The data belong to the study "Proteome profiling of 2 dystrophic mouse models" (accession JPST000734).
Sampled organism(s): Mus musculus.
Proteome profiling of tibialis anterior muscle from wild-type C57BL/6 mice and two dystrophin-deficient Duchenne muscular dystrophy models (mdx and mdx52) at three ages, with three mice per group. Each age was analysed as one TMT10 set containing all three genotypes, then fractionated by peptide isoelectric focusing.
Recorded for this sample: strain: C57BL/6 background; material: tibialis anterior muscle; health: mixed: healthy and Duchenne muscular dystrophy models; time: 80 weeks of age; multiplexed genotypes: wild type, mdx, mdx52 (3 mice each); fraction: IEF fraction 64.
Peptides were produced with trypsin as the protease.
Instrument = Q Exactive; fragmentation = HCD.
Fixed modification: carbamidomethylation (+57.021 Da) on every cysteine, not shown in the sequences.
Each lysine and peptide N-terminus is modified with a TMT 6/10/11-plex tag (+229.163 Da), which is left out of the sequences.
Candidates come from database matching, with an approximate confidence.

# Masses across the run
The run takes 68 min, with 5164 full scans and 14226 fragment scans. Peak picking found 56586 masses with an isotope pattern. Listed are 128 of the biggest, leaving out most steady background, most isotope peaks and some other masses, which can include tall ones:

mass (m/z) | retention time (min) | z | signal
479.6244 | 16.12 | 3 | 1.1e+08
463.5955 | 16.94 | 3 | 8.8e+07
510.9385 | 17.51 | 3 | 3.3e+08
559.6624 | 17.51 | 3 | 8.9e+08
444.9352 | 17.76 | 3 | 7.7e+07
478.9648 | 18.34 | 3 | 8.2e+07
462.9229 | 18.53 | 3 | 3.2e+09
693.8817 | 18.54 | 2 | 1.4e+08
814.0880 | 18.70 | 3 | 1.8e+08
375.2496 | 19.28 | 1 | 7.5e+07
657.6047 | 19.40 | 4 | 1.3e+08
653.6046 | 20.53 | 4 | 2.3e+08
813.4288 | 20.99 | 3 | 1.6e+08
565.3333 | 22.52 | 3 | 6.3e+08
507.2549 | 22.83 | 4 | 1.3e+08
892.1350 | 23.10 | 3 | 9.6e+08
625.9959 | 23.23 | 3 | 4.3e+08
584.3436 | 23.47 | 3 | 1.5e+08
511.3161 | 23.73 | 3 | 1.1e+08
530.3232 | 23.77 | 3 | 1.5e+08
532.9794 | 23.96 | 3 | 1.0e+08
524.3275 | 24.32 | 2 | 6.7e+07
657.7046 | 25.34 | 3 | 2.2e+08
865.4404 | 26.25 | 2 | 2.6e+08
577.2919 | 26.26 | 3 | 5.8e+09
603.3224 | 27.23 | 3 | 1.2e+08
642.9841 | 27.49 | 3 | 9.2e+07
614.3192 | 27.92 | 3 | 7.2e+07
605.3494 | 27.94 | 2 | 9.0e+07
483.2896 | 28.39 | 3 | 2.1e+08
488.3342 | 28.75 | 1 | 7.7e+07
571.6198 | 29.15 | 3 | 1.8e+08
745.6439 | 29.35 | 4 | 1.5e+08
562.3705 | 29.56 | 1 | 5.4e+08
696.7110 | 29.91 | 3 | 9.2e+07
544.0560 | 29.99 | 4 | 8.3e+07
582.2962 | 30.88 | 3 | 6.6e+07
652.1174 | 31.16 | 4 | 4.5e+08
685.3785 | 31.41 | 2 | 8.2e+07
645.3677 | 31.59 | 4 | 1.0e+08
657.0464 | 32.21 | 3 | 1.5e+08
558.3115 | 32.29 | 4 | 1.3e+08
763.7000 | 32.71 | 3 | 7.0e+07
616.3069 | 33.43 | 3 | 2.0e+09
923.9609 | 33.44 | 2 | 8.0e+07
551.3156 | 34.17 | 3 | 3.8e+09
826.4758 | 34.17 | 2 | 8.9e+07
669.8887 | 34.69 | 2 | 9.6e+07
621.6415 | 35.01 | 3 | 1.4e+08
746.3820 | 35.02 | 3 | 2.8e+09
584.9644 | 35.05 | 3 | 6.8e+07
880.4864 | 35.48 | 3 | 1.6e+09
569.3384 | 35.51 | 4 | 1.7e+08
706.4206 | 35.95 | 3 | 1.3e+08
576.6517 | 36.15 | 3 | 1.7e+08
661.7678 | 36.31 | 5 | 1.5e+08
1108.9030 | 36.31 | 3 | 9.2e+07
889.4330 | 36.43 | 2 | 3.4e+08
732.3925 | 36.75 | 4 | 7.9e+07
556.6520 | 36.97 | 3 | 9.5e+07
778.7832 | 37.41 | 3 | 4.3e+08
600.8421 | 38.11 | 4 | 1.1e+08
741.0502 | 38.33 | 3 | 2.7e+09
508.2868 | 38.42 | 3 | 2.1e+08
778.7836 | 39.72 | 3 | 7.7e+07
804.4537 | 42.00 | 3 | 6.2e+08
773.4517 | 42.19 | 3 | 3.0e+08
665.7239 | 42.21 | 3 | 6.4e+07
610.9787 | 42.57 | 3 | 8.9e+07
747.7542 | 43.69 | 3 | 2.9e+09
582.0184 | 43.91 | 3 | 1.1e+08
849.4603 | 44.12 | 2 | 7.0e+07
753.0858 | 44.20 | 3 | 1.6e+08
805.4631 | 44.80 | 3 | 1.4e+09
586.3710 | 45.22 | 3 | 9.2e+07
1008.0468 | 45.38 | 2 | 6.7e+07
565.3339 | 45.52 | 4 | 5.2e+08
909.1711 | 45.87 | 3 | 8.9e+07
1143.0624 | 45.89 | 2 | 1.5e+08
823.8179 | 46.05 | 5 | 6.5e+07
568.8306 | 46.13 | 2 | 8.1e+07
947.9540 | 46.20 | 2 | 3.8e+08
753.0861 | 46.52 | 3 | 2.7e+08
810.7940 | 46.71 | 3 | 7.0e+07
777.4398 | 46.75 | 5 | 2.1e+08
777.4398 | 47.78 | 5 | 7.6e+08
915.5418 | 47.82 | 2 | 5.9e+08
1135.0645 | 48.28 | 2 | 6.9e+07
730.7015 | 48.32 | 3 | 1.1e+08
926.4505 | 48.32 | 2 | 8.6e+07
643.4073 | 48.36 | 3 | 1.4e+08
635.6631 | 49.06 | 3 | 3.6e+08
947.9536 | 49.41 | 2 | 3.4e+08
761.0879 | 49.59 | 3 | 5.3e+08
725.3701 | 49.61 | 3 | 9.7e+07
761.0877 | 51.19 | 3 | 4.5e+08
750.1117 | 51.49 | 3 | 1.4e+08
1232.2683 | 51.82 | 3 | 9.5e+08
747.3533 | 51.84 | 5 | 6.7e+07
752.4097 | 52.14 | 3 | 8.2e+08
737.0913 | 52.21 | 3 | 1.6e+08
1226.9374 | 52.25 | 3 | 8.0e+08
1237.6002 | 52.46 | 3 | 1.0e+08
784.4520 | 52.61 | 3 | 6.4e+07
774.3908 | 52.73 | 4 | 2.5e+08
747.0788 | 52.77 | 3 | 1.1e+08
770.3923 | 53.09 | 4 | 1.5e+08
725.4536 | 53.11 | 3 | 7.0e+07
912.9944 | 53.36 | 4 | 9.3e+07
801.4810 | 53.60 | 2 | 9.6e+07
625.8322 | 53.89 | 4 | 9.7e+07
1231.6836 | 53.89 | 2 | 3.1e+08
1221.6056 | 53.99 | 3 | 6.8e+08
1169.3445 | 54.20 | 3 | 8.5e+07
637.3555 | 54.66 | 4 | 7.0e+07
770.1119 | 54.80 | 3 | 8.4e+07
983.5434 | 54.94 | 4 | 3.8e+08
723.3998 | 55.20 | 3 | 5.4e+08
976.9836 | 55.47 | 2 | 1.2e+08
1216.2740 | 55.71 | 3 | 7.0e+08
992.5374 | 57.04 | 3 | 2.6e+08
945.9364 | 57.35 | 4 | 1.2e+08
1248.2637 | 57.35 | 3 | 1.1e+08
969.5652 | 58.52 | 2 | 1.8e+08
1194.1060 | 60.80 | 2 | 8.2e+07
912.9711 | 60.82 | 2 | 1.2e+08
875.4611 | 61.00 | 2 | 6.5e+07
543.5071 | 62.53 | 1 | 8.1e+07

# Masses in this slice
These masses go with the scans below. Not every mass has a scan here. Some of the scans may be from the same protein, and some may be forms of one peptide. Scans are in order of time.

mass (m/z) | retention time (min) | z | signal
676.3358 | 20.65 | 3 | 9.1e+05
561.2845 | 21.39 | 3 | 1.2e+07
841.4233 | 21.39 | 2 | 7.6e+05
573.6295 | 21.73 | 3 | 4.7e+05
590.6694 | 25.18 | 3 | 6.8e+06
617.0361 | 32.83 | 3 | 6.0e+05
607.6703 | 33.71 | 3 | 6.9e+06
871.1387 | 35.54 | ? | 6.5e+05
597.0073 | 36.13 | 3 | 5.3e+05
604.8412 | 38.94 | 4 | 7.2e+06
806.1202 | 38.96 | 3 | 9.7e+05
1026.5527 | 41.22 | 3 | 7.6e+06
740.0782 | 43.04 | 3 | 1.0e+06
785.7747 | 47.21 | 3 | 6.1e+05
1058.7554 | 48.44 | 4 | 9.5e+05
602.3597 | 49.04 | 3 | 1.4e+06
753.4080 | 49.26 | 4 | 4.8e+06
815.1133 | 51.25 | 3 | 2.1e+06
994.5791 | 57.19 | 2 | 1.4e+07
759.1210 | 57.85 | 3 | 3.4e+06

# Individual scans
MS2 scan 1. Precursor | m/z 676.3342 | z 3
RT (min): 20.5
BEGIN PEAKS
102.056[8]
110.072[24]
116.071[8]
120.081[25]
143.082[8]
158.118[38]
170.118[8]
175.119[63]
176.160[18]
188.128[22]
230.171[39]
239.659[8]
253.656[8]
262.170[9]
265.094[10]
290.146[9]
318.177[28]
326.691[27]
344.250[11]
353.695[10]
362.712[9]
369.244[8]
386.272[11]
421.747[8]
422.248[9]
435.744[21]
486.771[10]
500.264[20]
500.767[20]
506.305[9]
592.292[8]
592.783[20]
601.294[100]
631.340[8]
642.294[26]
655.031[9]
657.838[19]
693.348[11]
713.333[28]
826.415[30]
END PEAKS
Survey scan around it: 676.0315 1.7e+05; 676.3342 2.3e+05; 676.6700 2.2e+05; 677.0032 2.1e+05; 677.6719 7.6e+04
What each peak is: 102.06 imm E; 110.07 imm H; 120.08 imm F; 143.08 internal-AA; 175.12 y1; 230.17 whole tag; 253.66 b2-17^2; 262.17 b2^2; 290.15 y2; 318.18 b3-17^2; 326.69 b3^2; 353.70 b4-17^2; 386.27 b1; 435.74 b5^2; 500.26 b6^2; 500.77 b6^2+i; 506.31 b2-17; 592.29 b8-18^2; 592.78 b8-17^2; 601.29 b8^2; 642.29 y5; 657.84 b9^2; 693.35 b10^2; 713.33 y6; 826.42 y7
Top candidate: RHEAFESDLAAH(+15.99)QDR (prob. 0.70)

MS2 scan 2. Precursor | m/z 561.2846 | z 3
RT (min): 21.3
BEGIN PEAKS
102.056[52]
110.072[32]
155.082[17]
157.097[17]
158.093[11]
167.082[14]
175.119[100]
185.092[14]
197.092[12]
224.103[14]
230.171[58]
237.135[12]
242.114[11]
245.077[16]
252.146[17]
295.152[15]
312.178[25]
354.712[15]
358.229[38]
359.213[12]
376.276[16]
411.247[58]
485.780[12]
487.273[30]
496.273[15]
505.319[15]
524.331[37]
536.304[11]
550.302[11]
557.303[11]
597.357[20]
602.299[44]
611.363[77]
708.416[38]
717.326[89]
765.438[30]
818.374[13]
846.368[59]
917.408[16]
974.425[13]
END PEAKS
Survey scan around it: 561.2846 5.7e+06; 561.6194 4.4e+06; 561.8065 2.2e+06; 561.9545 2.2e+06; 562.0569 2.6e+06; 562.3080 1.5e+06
What each peak is: 102.06 imm E; 110.07 imm H; 155.08 internal-GP; 157.10 internal-PS-28; 158.09 y1-17; 167.08 internal-PS-18; 175.12 y1; 185.09 internal-PS; 224.10 internal-GPS-18; 230.17 whole tag; 237.14 internal-VH; 242.11 internal-GPS; 245.08 internal-ED; 295.15 y2-17; 312.18 y2; 354.71 y6^2; 358.23 b1; 411.25 y3; 487.27 b2; 524.33 y4; 602.30 b3; 611.36 y5; 708.42 y6; 717.33 b4; 765.44 y7; 818.37 a5; 846.37 b5; 917.41 b6; 974.43 b7
Top candidate: QEDDEAGPSIVHR (prob. 0.75)

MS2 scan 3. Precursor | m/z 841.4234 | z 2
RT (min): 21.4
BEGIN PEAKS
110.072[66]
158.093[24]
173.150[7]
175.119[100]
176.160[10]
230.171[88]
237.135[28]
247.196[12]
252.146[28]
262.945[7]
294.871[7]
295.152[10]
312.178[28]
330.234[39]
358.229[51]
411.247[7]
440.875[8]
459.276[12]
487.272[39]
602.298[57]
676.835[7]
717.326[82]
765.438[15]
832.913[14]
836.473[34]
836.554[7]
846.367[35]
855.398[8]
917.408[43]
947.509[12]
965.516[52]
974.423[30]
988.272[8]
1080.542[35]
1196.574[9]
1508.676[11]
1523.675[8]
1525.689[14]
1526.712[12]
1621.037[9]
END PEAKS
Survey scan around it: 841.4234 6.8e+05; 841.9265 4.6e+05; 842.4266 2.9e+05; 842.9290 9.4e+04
What each peak is: 110.07 imm H; 158.09 y1-17; 175.12 y1; 230.17 whole tag; 237.14 internal-VH; 295.15 y2-17; 312.18 y2; 330.23 a1; 358.23 b1; 411.25 y3; 459.28 a2; 487.27 b2; 602.30 b3; 717.33 b4; 765.44 y7; 832.91 prec-17^2; 836.47 y8; 846.37 b5; 917.41 b6; 947.51 y9-18; 965.52 y9; 974.42 b7; 1080.54 y10
Top candidate: QEDDEAGPSIVHR (prob. 0.75)

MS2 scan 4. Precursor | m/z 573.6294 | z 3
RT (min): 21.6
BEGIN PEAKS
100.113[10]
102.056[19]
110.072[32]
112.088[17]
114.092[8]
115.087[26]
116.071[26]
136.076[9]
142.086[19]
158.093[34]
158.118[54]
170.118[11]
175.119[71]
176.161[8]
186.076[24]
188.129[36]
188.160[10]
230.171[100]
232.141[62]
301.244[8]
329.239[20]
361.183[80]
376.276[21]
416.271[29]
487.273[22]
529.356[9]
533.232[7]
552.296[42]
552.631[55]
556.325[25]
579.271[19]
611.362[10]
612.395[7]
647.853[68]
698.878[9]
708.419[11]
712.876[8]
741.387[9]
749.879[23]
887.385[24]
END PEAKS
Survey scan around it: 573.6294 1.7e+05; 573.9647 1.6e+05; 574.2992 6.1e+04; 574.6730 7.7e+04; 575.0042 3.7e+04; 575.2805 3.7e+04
What each peak is: 102.06 imm E; 112.09 imm R-17; 158.09 y1-17; 175.12 y1; 230.17 whole tag; 232.14 y2; 301.24 a1; 329.24 b1; 361.18 y3; 416.27 b2; 529.36 b3; 533.23 y5; 552.30 prec-64^3; 552.63 prec-64^3+i; 612.40 b4-64; 887.39 y8
Top candidate: VSLM(+15.99)RPQEGDEGR (prob. 0.99)

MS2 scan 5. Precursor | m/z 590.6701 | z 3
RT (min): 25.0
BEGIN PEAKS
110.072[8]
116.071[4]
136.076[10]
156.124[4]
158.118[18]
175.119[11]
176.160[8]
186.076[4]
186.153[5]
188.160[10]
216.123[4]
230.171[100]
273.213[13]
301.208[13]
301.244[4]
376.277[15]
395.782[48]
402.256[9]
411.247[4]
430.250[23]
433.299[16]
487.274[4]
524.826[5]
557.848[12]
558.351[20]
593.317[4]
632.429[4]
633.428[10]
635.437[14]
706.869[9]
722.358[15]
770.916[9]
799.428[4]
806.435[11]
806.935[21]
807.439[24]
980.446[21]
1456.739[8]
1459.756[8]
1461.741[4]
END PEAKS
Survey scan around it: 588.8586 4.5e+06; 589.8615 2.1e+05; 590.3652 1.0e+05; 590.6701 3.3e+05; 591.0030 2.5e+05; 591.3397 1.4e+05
What each peak is: 136.08 imm Y; 230.17 whole tag; 273.21 a1; 301.21 b1; 376.28 y1; 395.78 y3^2; 402.26 a2; 430.25 b2; 433.30 y2; 524.83 y5^2; 593.32 b3; 722.36 b4; 980.45 b6
Top candidate: AEYEE(+14.02)DKGK (prob. 0.70); alternatively AEYEED(+14.02)KGK (prob. 0.20)

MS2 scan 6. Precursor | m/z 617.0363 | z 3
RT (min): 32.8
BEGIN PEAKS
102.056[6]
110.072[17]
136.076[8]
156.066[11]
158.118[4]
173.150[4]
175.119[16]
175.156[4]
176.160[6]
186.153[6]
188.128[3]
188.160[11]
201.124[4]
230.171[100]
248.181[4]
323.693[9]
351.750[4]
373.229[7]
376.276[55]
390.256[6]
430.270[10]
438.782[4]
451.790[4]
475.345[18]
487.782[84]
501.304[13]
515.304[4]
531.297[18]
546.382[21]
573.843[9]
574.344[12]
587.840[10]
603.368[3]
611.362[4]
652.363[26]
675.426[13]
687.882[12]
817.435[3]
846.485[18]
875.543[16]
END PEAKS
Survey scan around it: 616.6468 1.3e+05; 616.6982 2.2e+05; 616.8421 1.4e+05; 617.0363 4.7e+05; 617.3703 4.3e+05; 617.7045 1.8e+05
What each peak is: 102.06 imm E; 201.12 internal-SL; 230.17 whole tag; 373.23 b1; 376.28 y1; 430.27 b3^2; 475.35 y2; 487.78 b4^2; 531.30 b5^2; 546.38 y3; 587.84 b6^2; 611.36 prec-17^3; 652.36 b7^2; 675.43 y4; 687.88 b8^2; 875.54 y6
Top candidate: E(+14.02)KEDSLEAVK (prob. 0.85)

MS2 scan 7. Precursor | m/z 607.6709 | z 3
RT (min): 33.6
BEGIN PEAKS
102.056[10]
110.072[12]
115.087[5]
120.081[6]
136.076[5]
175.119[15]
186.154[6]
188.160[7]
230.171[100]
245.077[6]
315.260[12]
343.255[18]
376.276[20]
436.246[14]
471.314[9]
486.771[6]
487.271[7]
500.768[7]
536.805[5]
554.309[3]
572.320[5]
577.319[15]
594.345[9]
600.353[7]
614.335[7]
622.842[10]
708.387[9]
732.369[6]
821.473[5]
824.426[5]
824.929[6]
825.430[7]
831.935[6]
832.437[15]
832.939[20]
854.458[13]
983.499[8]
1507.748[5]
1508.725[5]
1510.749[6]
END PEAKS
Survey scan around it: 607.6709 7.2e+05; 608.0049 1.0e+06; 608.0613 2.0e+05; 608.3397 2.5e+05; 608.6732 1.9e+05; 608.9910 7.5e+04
What each peak is: 102.06 imm E; 230.17 whole tag; 315.26 a1; 343.26 b1; 376.28 y1; 436.25 b5^2; 471.31 b2; 500.77 b6^2; 577.32 y2-17; 594.35 y2; 600.35 b3; 614.34 b8^2; 708.39 y3; 821.47 y4; 854.46 b5-17; 983.50 b6-17
Top candidate: IQERDELNW(+31.99)K (prob. 0.90)

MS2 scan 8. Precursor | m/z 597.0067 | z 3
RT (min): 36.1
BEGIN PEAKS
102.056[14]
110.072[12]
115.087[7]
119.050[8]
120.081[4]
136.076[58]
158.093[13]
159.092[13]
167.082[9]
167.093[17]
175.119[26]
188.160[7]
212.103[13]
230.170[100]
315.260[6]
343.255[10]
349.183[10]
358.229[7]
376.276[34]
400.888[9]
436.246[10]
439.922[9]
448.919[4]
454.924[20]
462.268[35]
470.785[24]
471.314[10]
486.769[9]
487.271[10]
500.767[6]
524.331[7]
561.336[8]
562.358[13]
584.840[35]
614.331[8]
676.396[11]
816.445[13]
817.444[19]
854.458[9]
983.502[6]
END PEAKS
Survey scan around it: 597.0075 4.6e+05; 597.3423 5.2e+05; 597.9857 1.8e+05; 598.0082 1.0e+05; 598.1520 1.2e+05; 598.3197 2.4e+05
Relative to scan 7, this peptide measures about 31.99 Da lighter. Recurring here: scan 7's b1, b2, b5^2, b6^2, b8^2 and y1. Moved by the same mass: scan 7's y2 to 562.36, y3 to 676.40.
What each peak is: 102.06 imm E; 159.09 imm W; 230.17 whole tag; 315.26 a1; 343.26 b1; 376.28 y1; 436.25 b5^2; 471.31 b2; 500.77 b6^2; 562.36 y2; 614.33 b8^2; 676.40 y3; 854.46 b5-17; 983.50 b6-17
Top candidate: IQERDELNWK (prob. 0.99)

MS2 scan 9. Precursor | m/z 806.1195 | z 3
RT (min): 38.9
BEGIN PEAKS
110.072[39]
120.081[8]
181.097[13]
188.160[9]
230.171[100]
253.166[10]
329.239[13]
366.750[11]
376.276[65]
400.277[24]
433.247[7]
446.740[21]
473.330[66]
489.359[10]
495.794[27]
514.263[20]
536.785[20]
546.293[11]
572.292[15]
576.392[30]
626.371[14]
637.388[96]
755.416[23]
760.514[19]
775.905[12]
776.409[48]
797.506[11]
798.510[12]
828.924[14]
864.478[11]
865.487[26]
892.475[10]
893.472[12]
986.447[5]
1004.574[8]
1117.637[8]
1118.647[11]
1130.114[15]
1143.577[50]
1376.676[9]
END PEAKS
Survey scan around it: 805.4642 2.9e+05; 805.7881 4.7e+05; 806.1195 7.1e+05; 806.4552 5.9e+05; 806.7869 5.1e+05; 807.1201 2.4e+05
What each peak is: 230.17 whole tag; 376.28 y1; 433.25 b3^2; 489.36 y2; 514.26 internal-DLRE; 572.29 b5^2; 576.39 y3; 637.39 y9^2; 760.51 y5; 828.92 b9^2; 865.49 b3; 1004.57 y7; 1143.58 b5
Top candidate: M(+31.99)KDYDLREDAISIK (prob. 0.85)

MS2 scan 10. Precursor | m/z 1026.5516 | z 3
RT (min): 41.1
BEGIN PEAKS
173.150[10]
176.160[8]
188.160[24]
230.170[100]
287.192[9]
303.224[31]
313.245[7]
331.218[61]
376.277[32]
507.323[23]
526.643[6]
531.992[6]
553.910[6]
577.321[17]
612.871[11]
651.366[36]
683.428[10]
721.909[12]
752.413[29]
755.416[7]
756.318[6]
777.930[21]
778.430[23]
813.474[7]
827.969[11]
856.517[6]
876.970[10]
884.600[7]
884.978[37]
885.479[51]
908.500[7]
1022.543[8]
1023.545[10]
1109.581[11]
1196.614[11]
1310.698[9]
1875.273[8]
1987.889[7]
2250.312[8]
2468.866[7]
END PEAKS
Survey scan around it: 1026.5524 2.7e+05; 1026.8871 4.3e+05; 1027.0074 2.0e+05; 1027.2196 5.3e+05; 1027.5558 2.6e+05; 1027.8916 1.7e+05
What each peak is: 230.17 whole tag; 303.22 a1; 331.22 b1; 376.28 y1; 507.32 b5^2; 577.32 y2-17; 612.87 b7^2; 651.37 y3; 683.43 internal-PVKE; 752.41 y4; 777.93 b10^2; 778.43 b10^2+i; 884.60 b4; 884.98 b12^2; 885.48 b12^2+i; 908.50 y6; 1022.54 y8; 1109.58 y9; 1196.61 y10
Top candidate: TPVKEPNSENVDISSGGGVTGW(+31.99)K (prob. 0.90)

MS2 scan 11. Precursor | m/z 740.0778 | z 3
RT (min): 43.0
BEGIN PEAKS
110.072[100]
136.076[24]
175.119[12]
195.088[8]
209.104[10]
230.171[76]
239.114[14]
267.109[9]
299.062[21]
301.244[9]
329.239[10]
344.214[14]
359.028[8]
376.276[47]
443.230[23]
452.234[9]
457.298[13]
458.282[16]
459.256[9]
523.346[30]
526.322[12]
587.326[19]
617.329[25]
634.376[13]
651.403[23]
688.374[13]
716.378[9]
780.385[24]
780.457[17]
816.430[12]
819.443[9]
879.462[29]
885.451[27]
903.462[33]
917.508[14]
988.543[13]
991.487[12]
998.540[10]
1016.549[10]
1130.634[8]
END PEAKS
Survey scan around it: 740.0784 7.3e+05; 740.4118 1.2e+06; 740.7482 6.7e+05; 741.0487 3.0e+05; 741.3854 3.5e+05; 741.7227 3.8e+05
What each peak is: 110.07 imm H; 209.10 internal-AH; 230.17 whole tag; 239.11 internal-HE-28; 267.11 internal-HE; 301.24 a1; 329.24 b1; 376.28 y1; 458.28 b2; 459.26 y5^2; 523.35 y2; 587.33 b3; 634.38 y3-17; 651.40 y3; 688.37 b4; 816.43 b5; 885.45 b6-18; 903.46 b6; 917.51 y5; 988.54 y6; 998.54 b7-18; 1016.55 b7
Top candidate: VEETQSLLTAHEQFK (prob. 0.99)

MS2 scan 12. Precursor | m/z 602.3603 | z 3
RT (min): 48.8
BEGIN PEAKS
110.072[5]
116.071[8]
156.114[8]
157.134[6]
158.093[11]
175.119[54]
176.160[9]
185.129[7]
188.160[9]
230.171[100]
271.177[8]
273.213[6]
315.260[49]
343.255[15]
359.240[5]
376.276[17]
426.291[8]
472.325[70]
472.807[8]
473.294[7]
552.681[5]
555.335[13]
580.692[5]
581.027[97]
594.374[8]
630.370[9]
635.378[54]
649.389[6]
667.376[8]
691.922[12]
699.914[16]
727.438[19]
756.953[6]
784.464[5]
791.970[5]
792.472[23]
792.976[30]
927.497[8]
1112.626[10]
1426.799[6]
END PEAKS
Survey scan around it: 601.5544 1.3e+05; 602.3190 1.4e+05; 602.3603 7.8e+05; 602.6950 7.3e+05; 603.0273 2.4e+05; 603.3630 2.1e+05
What each peak is: 158.09 y1-17; 175.12 y1; 230.17 whole tag; 271.18 y2-17; 315.26 a1; 343.26 b1; 359.24 y3; 426.29 b2-64; 472.33 y4; 472.81 y6^2; 555.34 b3-64; 581.03 prec-64^3; 649.39 y9-18^2; 667.38 b7^2
Top candidate: IM(+15.99)ELEKDLALR (prob. 0.99)

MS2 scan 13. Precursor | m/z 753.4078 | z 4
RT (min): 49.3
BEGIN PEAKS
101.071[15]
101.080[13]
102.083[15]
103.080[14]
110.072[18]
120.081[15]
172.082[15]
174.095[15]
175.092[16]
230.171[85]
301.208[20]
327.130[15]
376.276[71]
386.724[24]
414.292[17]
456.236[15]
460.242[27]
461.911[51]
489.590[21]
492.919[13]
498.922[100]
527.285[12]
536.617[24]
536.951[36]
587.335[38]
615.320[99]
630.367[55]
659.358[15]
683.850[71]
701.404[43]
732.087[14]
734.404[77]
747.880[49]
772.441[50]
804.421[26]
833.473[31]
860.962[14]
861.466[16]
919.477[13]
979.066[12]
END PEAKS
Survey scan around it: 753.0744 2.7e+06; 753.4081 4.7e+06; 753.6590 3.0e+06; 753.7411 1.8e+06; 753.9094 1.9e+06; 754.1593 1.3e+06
What each peak is: 101.07 imm Q; 110.07 imm H; 120.08 imm F; 230.17 whole tag; 376.28 y1; 456.24 b10^3; 498.92 b11^3; 536.62 b12^3; 536.95 b12^3+i; 587.34 y3; 615.32 b9^2; 659.36 b4; 683.85 b10^2; 734.40 y4; 747.88 b11^2; 804.42 b12^2; 833.47 y5; 860.96 b13^2; 861.47 b13^2+i
Top candidate: SNIDRLEGDHQLLQESLVFD(-18.01)NK (prob. 0.40)

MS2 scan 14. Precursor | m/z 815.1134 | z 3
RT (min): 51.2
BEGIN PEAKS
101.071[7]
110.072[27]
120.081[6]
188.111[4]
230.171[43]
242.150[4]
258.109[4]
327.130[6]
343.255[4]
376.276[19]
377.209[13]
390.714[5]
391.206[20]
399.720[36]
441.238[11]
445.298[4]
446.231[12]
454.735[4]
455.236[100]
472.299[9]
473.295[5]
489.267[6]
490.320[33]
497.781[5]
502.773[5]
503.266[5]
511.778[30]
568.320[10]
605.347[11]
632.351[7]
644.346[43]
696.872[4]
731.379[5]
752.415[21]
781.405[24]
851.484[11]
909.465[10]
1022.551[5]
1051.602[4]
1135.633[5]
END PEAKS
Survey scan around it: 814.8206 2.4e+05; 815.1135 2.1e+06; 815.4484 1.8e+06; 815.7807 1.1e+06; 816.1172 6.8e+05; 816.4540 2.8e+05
What each peak is: 101.07 imm Q; 110.07 imm H; 120.08 imm F; 230.17 whole tag; 242.15 internal-QL; 258.11 internal-QE; 343.26 b1; 376.28 y1; 391.21 b5^2; 446.23 b6-18^2; 455.24 b6^2; 472.30 b2; 473.30 y2-17; 490.32 y2; 502.77 b7-18^2; 503.27 b7-17^2; 511.78 b7^2; 568.32 b8^2; 605.35 y3; 632.35 b9^2; 644.35 b4; 696.87 b10^2; 731.38 b11-18^2; 752.42 y4; 781.41 b5; 851.48 y5; 909.47 b6; 1022.55 b7; 1051.60 y7; 1135.63 b8
Top candidate: LEGDHQLLQESLVFDNK (prob. 0.99)

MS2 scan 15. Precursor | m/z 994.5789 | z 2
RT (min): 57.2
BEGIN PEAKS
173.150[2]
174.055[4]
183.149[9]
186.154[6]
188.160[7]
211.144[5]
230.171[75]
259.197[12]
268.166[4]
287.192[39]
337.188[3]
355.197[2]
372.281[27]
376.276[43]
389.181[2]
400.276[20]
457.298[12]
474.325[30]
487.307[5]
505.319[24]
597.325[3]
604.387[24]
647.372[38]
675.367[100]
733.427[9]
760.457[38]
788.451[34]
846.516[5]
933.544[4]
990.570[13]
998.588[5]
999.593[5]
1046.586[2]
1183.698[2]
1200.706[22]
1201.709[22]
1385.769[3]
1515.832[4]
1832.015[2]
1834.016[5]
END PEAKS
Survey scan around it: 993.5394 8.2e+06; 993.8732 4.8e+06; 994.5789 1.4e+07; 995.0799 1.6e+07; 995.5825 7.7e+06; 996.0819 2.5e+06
What each peak is: 183.15 internal-IP-28; 211.14 internal-IP; 230.17 whole tag; 259.20 a1; 268.17 internal-PIG; 287.19 b1; 355.20 internal-PIGS; 372.28 a2; 376.28 y1; 389.18 internal-IGW(+31.99); 400.28 b2; 457.30 b3; 487.31 y2-18; 505.32 y2; 597.33 internal-PIGSLE; 604.39 y3; 647.37 a4; 675.37 b4; 733.43 y4; 760.46 a5; 788.45 b5; 846.52 y5; 933.54 y6; 990.57 y7; 998.59 b7; 999.59 b7+i; 1200.71 y9; 1201.71 y9+i
Top candidate: GIGW(+31.99)IPIGSLEVEK (prob. 0.90)

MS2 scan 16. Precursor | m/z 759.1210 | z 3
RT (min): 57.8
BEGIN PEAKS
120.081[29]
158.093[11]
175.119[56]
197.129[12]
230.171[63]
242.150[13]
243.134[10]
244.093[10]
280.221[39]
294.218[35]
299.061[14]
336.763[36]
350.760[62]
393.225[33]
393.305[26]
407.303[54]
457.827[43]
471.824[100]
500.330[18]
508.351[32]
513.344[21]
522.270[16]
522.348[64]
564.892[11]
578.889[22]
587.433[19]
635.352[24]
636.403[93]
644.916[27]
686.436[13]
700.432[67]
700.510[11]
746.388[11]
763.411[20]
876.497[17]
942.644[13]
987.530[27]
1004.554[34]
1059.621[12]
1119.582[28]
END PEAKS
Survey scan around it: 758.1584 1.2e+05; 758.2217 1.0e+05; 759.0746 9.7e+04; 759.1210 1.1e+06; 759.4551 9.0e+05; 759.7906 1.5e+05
What each peak is: 120.08 imm F; 158.09 y1-17; 175.12 y1; 230.17 whole tag; 242.15 internal-QL; 243.13 internal-LE; 244.09 internal-DQ; 294.22 b1^2; 350.76 b2^2; 393.23 y3; 407.30 b3^2; 471.82 b4^2; 513.34 b5-18^2; 522.27 y4; 522.35 b5^2; 578.89 b6^2; 587.43 b1; 635.35 y5; 636.40 b7^2; 700.43 b8^2; 700.51 b2; 746.39 y6-17; 763.41 y6; 876.50 y7; 942.64 b4; 987.53 y8-17; 1004.55 y8; 1119.58 y9
Top candidate: KLLETIDQLQLEFAR (prob. 0.99)

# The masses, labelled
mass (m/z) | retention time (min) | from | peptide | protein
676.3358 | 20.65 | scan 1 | RHEAFESDLAAH(+15.99)QDR (uncertain) | Actn3, if the peptide is right
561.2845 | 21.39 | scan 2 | QEDDEAGPSIVHR (uncertain) | -
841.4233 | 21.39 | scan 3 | QEDDEAGPSIVHR (uncertain) | -
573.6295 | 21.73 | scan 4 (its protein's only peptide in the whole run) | VSLM(+15.99)RPQEGDEGR | Antxr2 (rests on one peptide)
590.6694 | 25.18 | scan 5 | AEYEE(+14.02)DKGK (site uncertain) | Neb
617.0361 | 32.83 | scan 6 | E(+14.02)KEDSLEAVK | Clip1
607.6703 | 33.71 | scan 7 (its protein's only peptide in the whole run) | IQERDELNW(+31.99)K | Lrpap1 (rests on one peptide)
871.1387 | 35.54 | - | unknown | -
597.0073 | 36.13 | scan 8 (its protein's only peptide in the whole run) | IQERDELNWK | Lrpap1 (rests on one peptide)
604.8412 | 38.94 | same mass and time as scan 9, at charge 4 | M(+31.99)KDYDLREDAISIK | Neb
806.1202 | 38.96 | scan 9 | M(+31.99)KDYDLREDAISIK | Neb
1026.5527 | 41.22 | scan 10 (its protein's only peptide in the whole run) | TPVKEPNSENVDISSGGGVTGW(+31.99)K | Rab10 (rests on one peptide)
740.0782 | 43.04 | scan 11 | VEETQSLLTAHEQFK | Actn3
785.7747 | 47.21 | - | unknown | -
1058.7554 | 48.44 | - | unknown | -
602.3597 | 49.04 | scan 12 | IM(+15.99)ELEKDLALR | Clip1
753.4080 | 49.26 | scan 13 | SNIDRLEGDHQLLQESLVFD(-18.01)NK (only a guess) | Actn3, if the peptide is right
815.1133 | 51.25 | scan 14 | LEGDHQLLQESLVFDNK | Actn3
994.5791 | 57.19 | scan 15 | GIGW(+31.99)IPIGSLEVEK | Neb
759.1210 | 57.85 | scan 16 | KLLETIDQLQLEFAR | Actn3

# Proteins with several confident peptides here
- Scans 5, 9 and 15: 3 peptides of Nebulin (Neb, A0A571BF58). These scans cover residues 702-710, 1441-1454 and 3977-3990 of its 7523 residues.
- Scans 6 and 12: 2 peptides of CAP-Gly domain-containing linker protein 1 (Clip1, Q922J3). These scans cover residues 465-475 and 658-667 of its 1391 residues.
- Scans 11, 14 and 16: 3 peptides of Alpha-actinin-3 (Actn3, O88990). These scans cover residues 515-529, 554-568 and 701-717 of its 900 residues. Scans 1 and 13 may belong here too.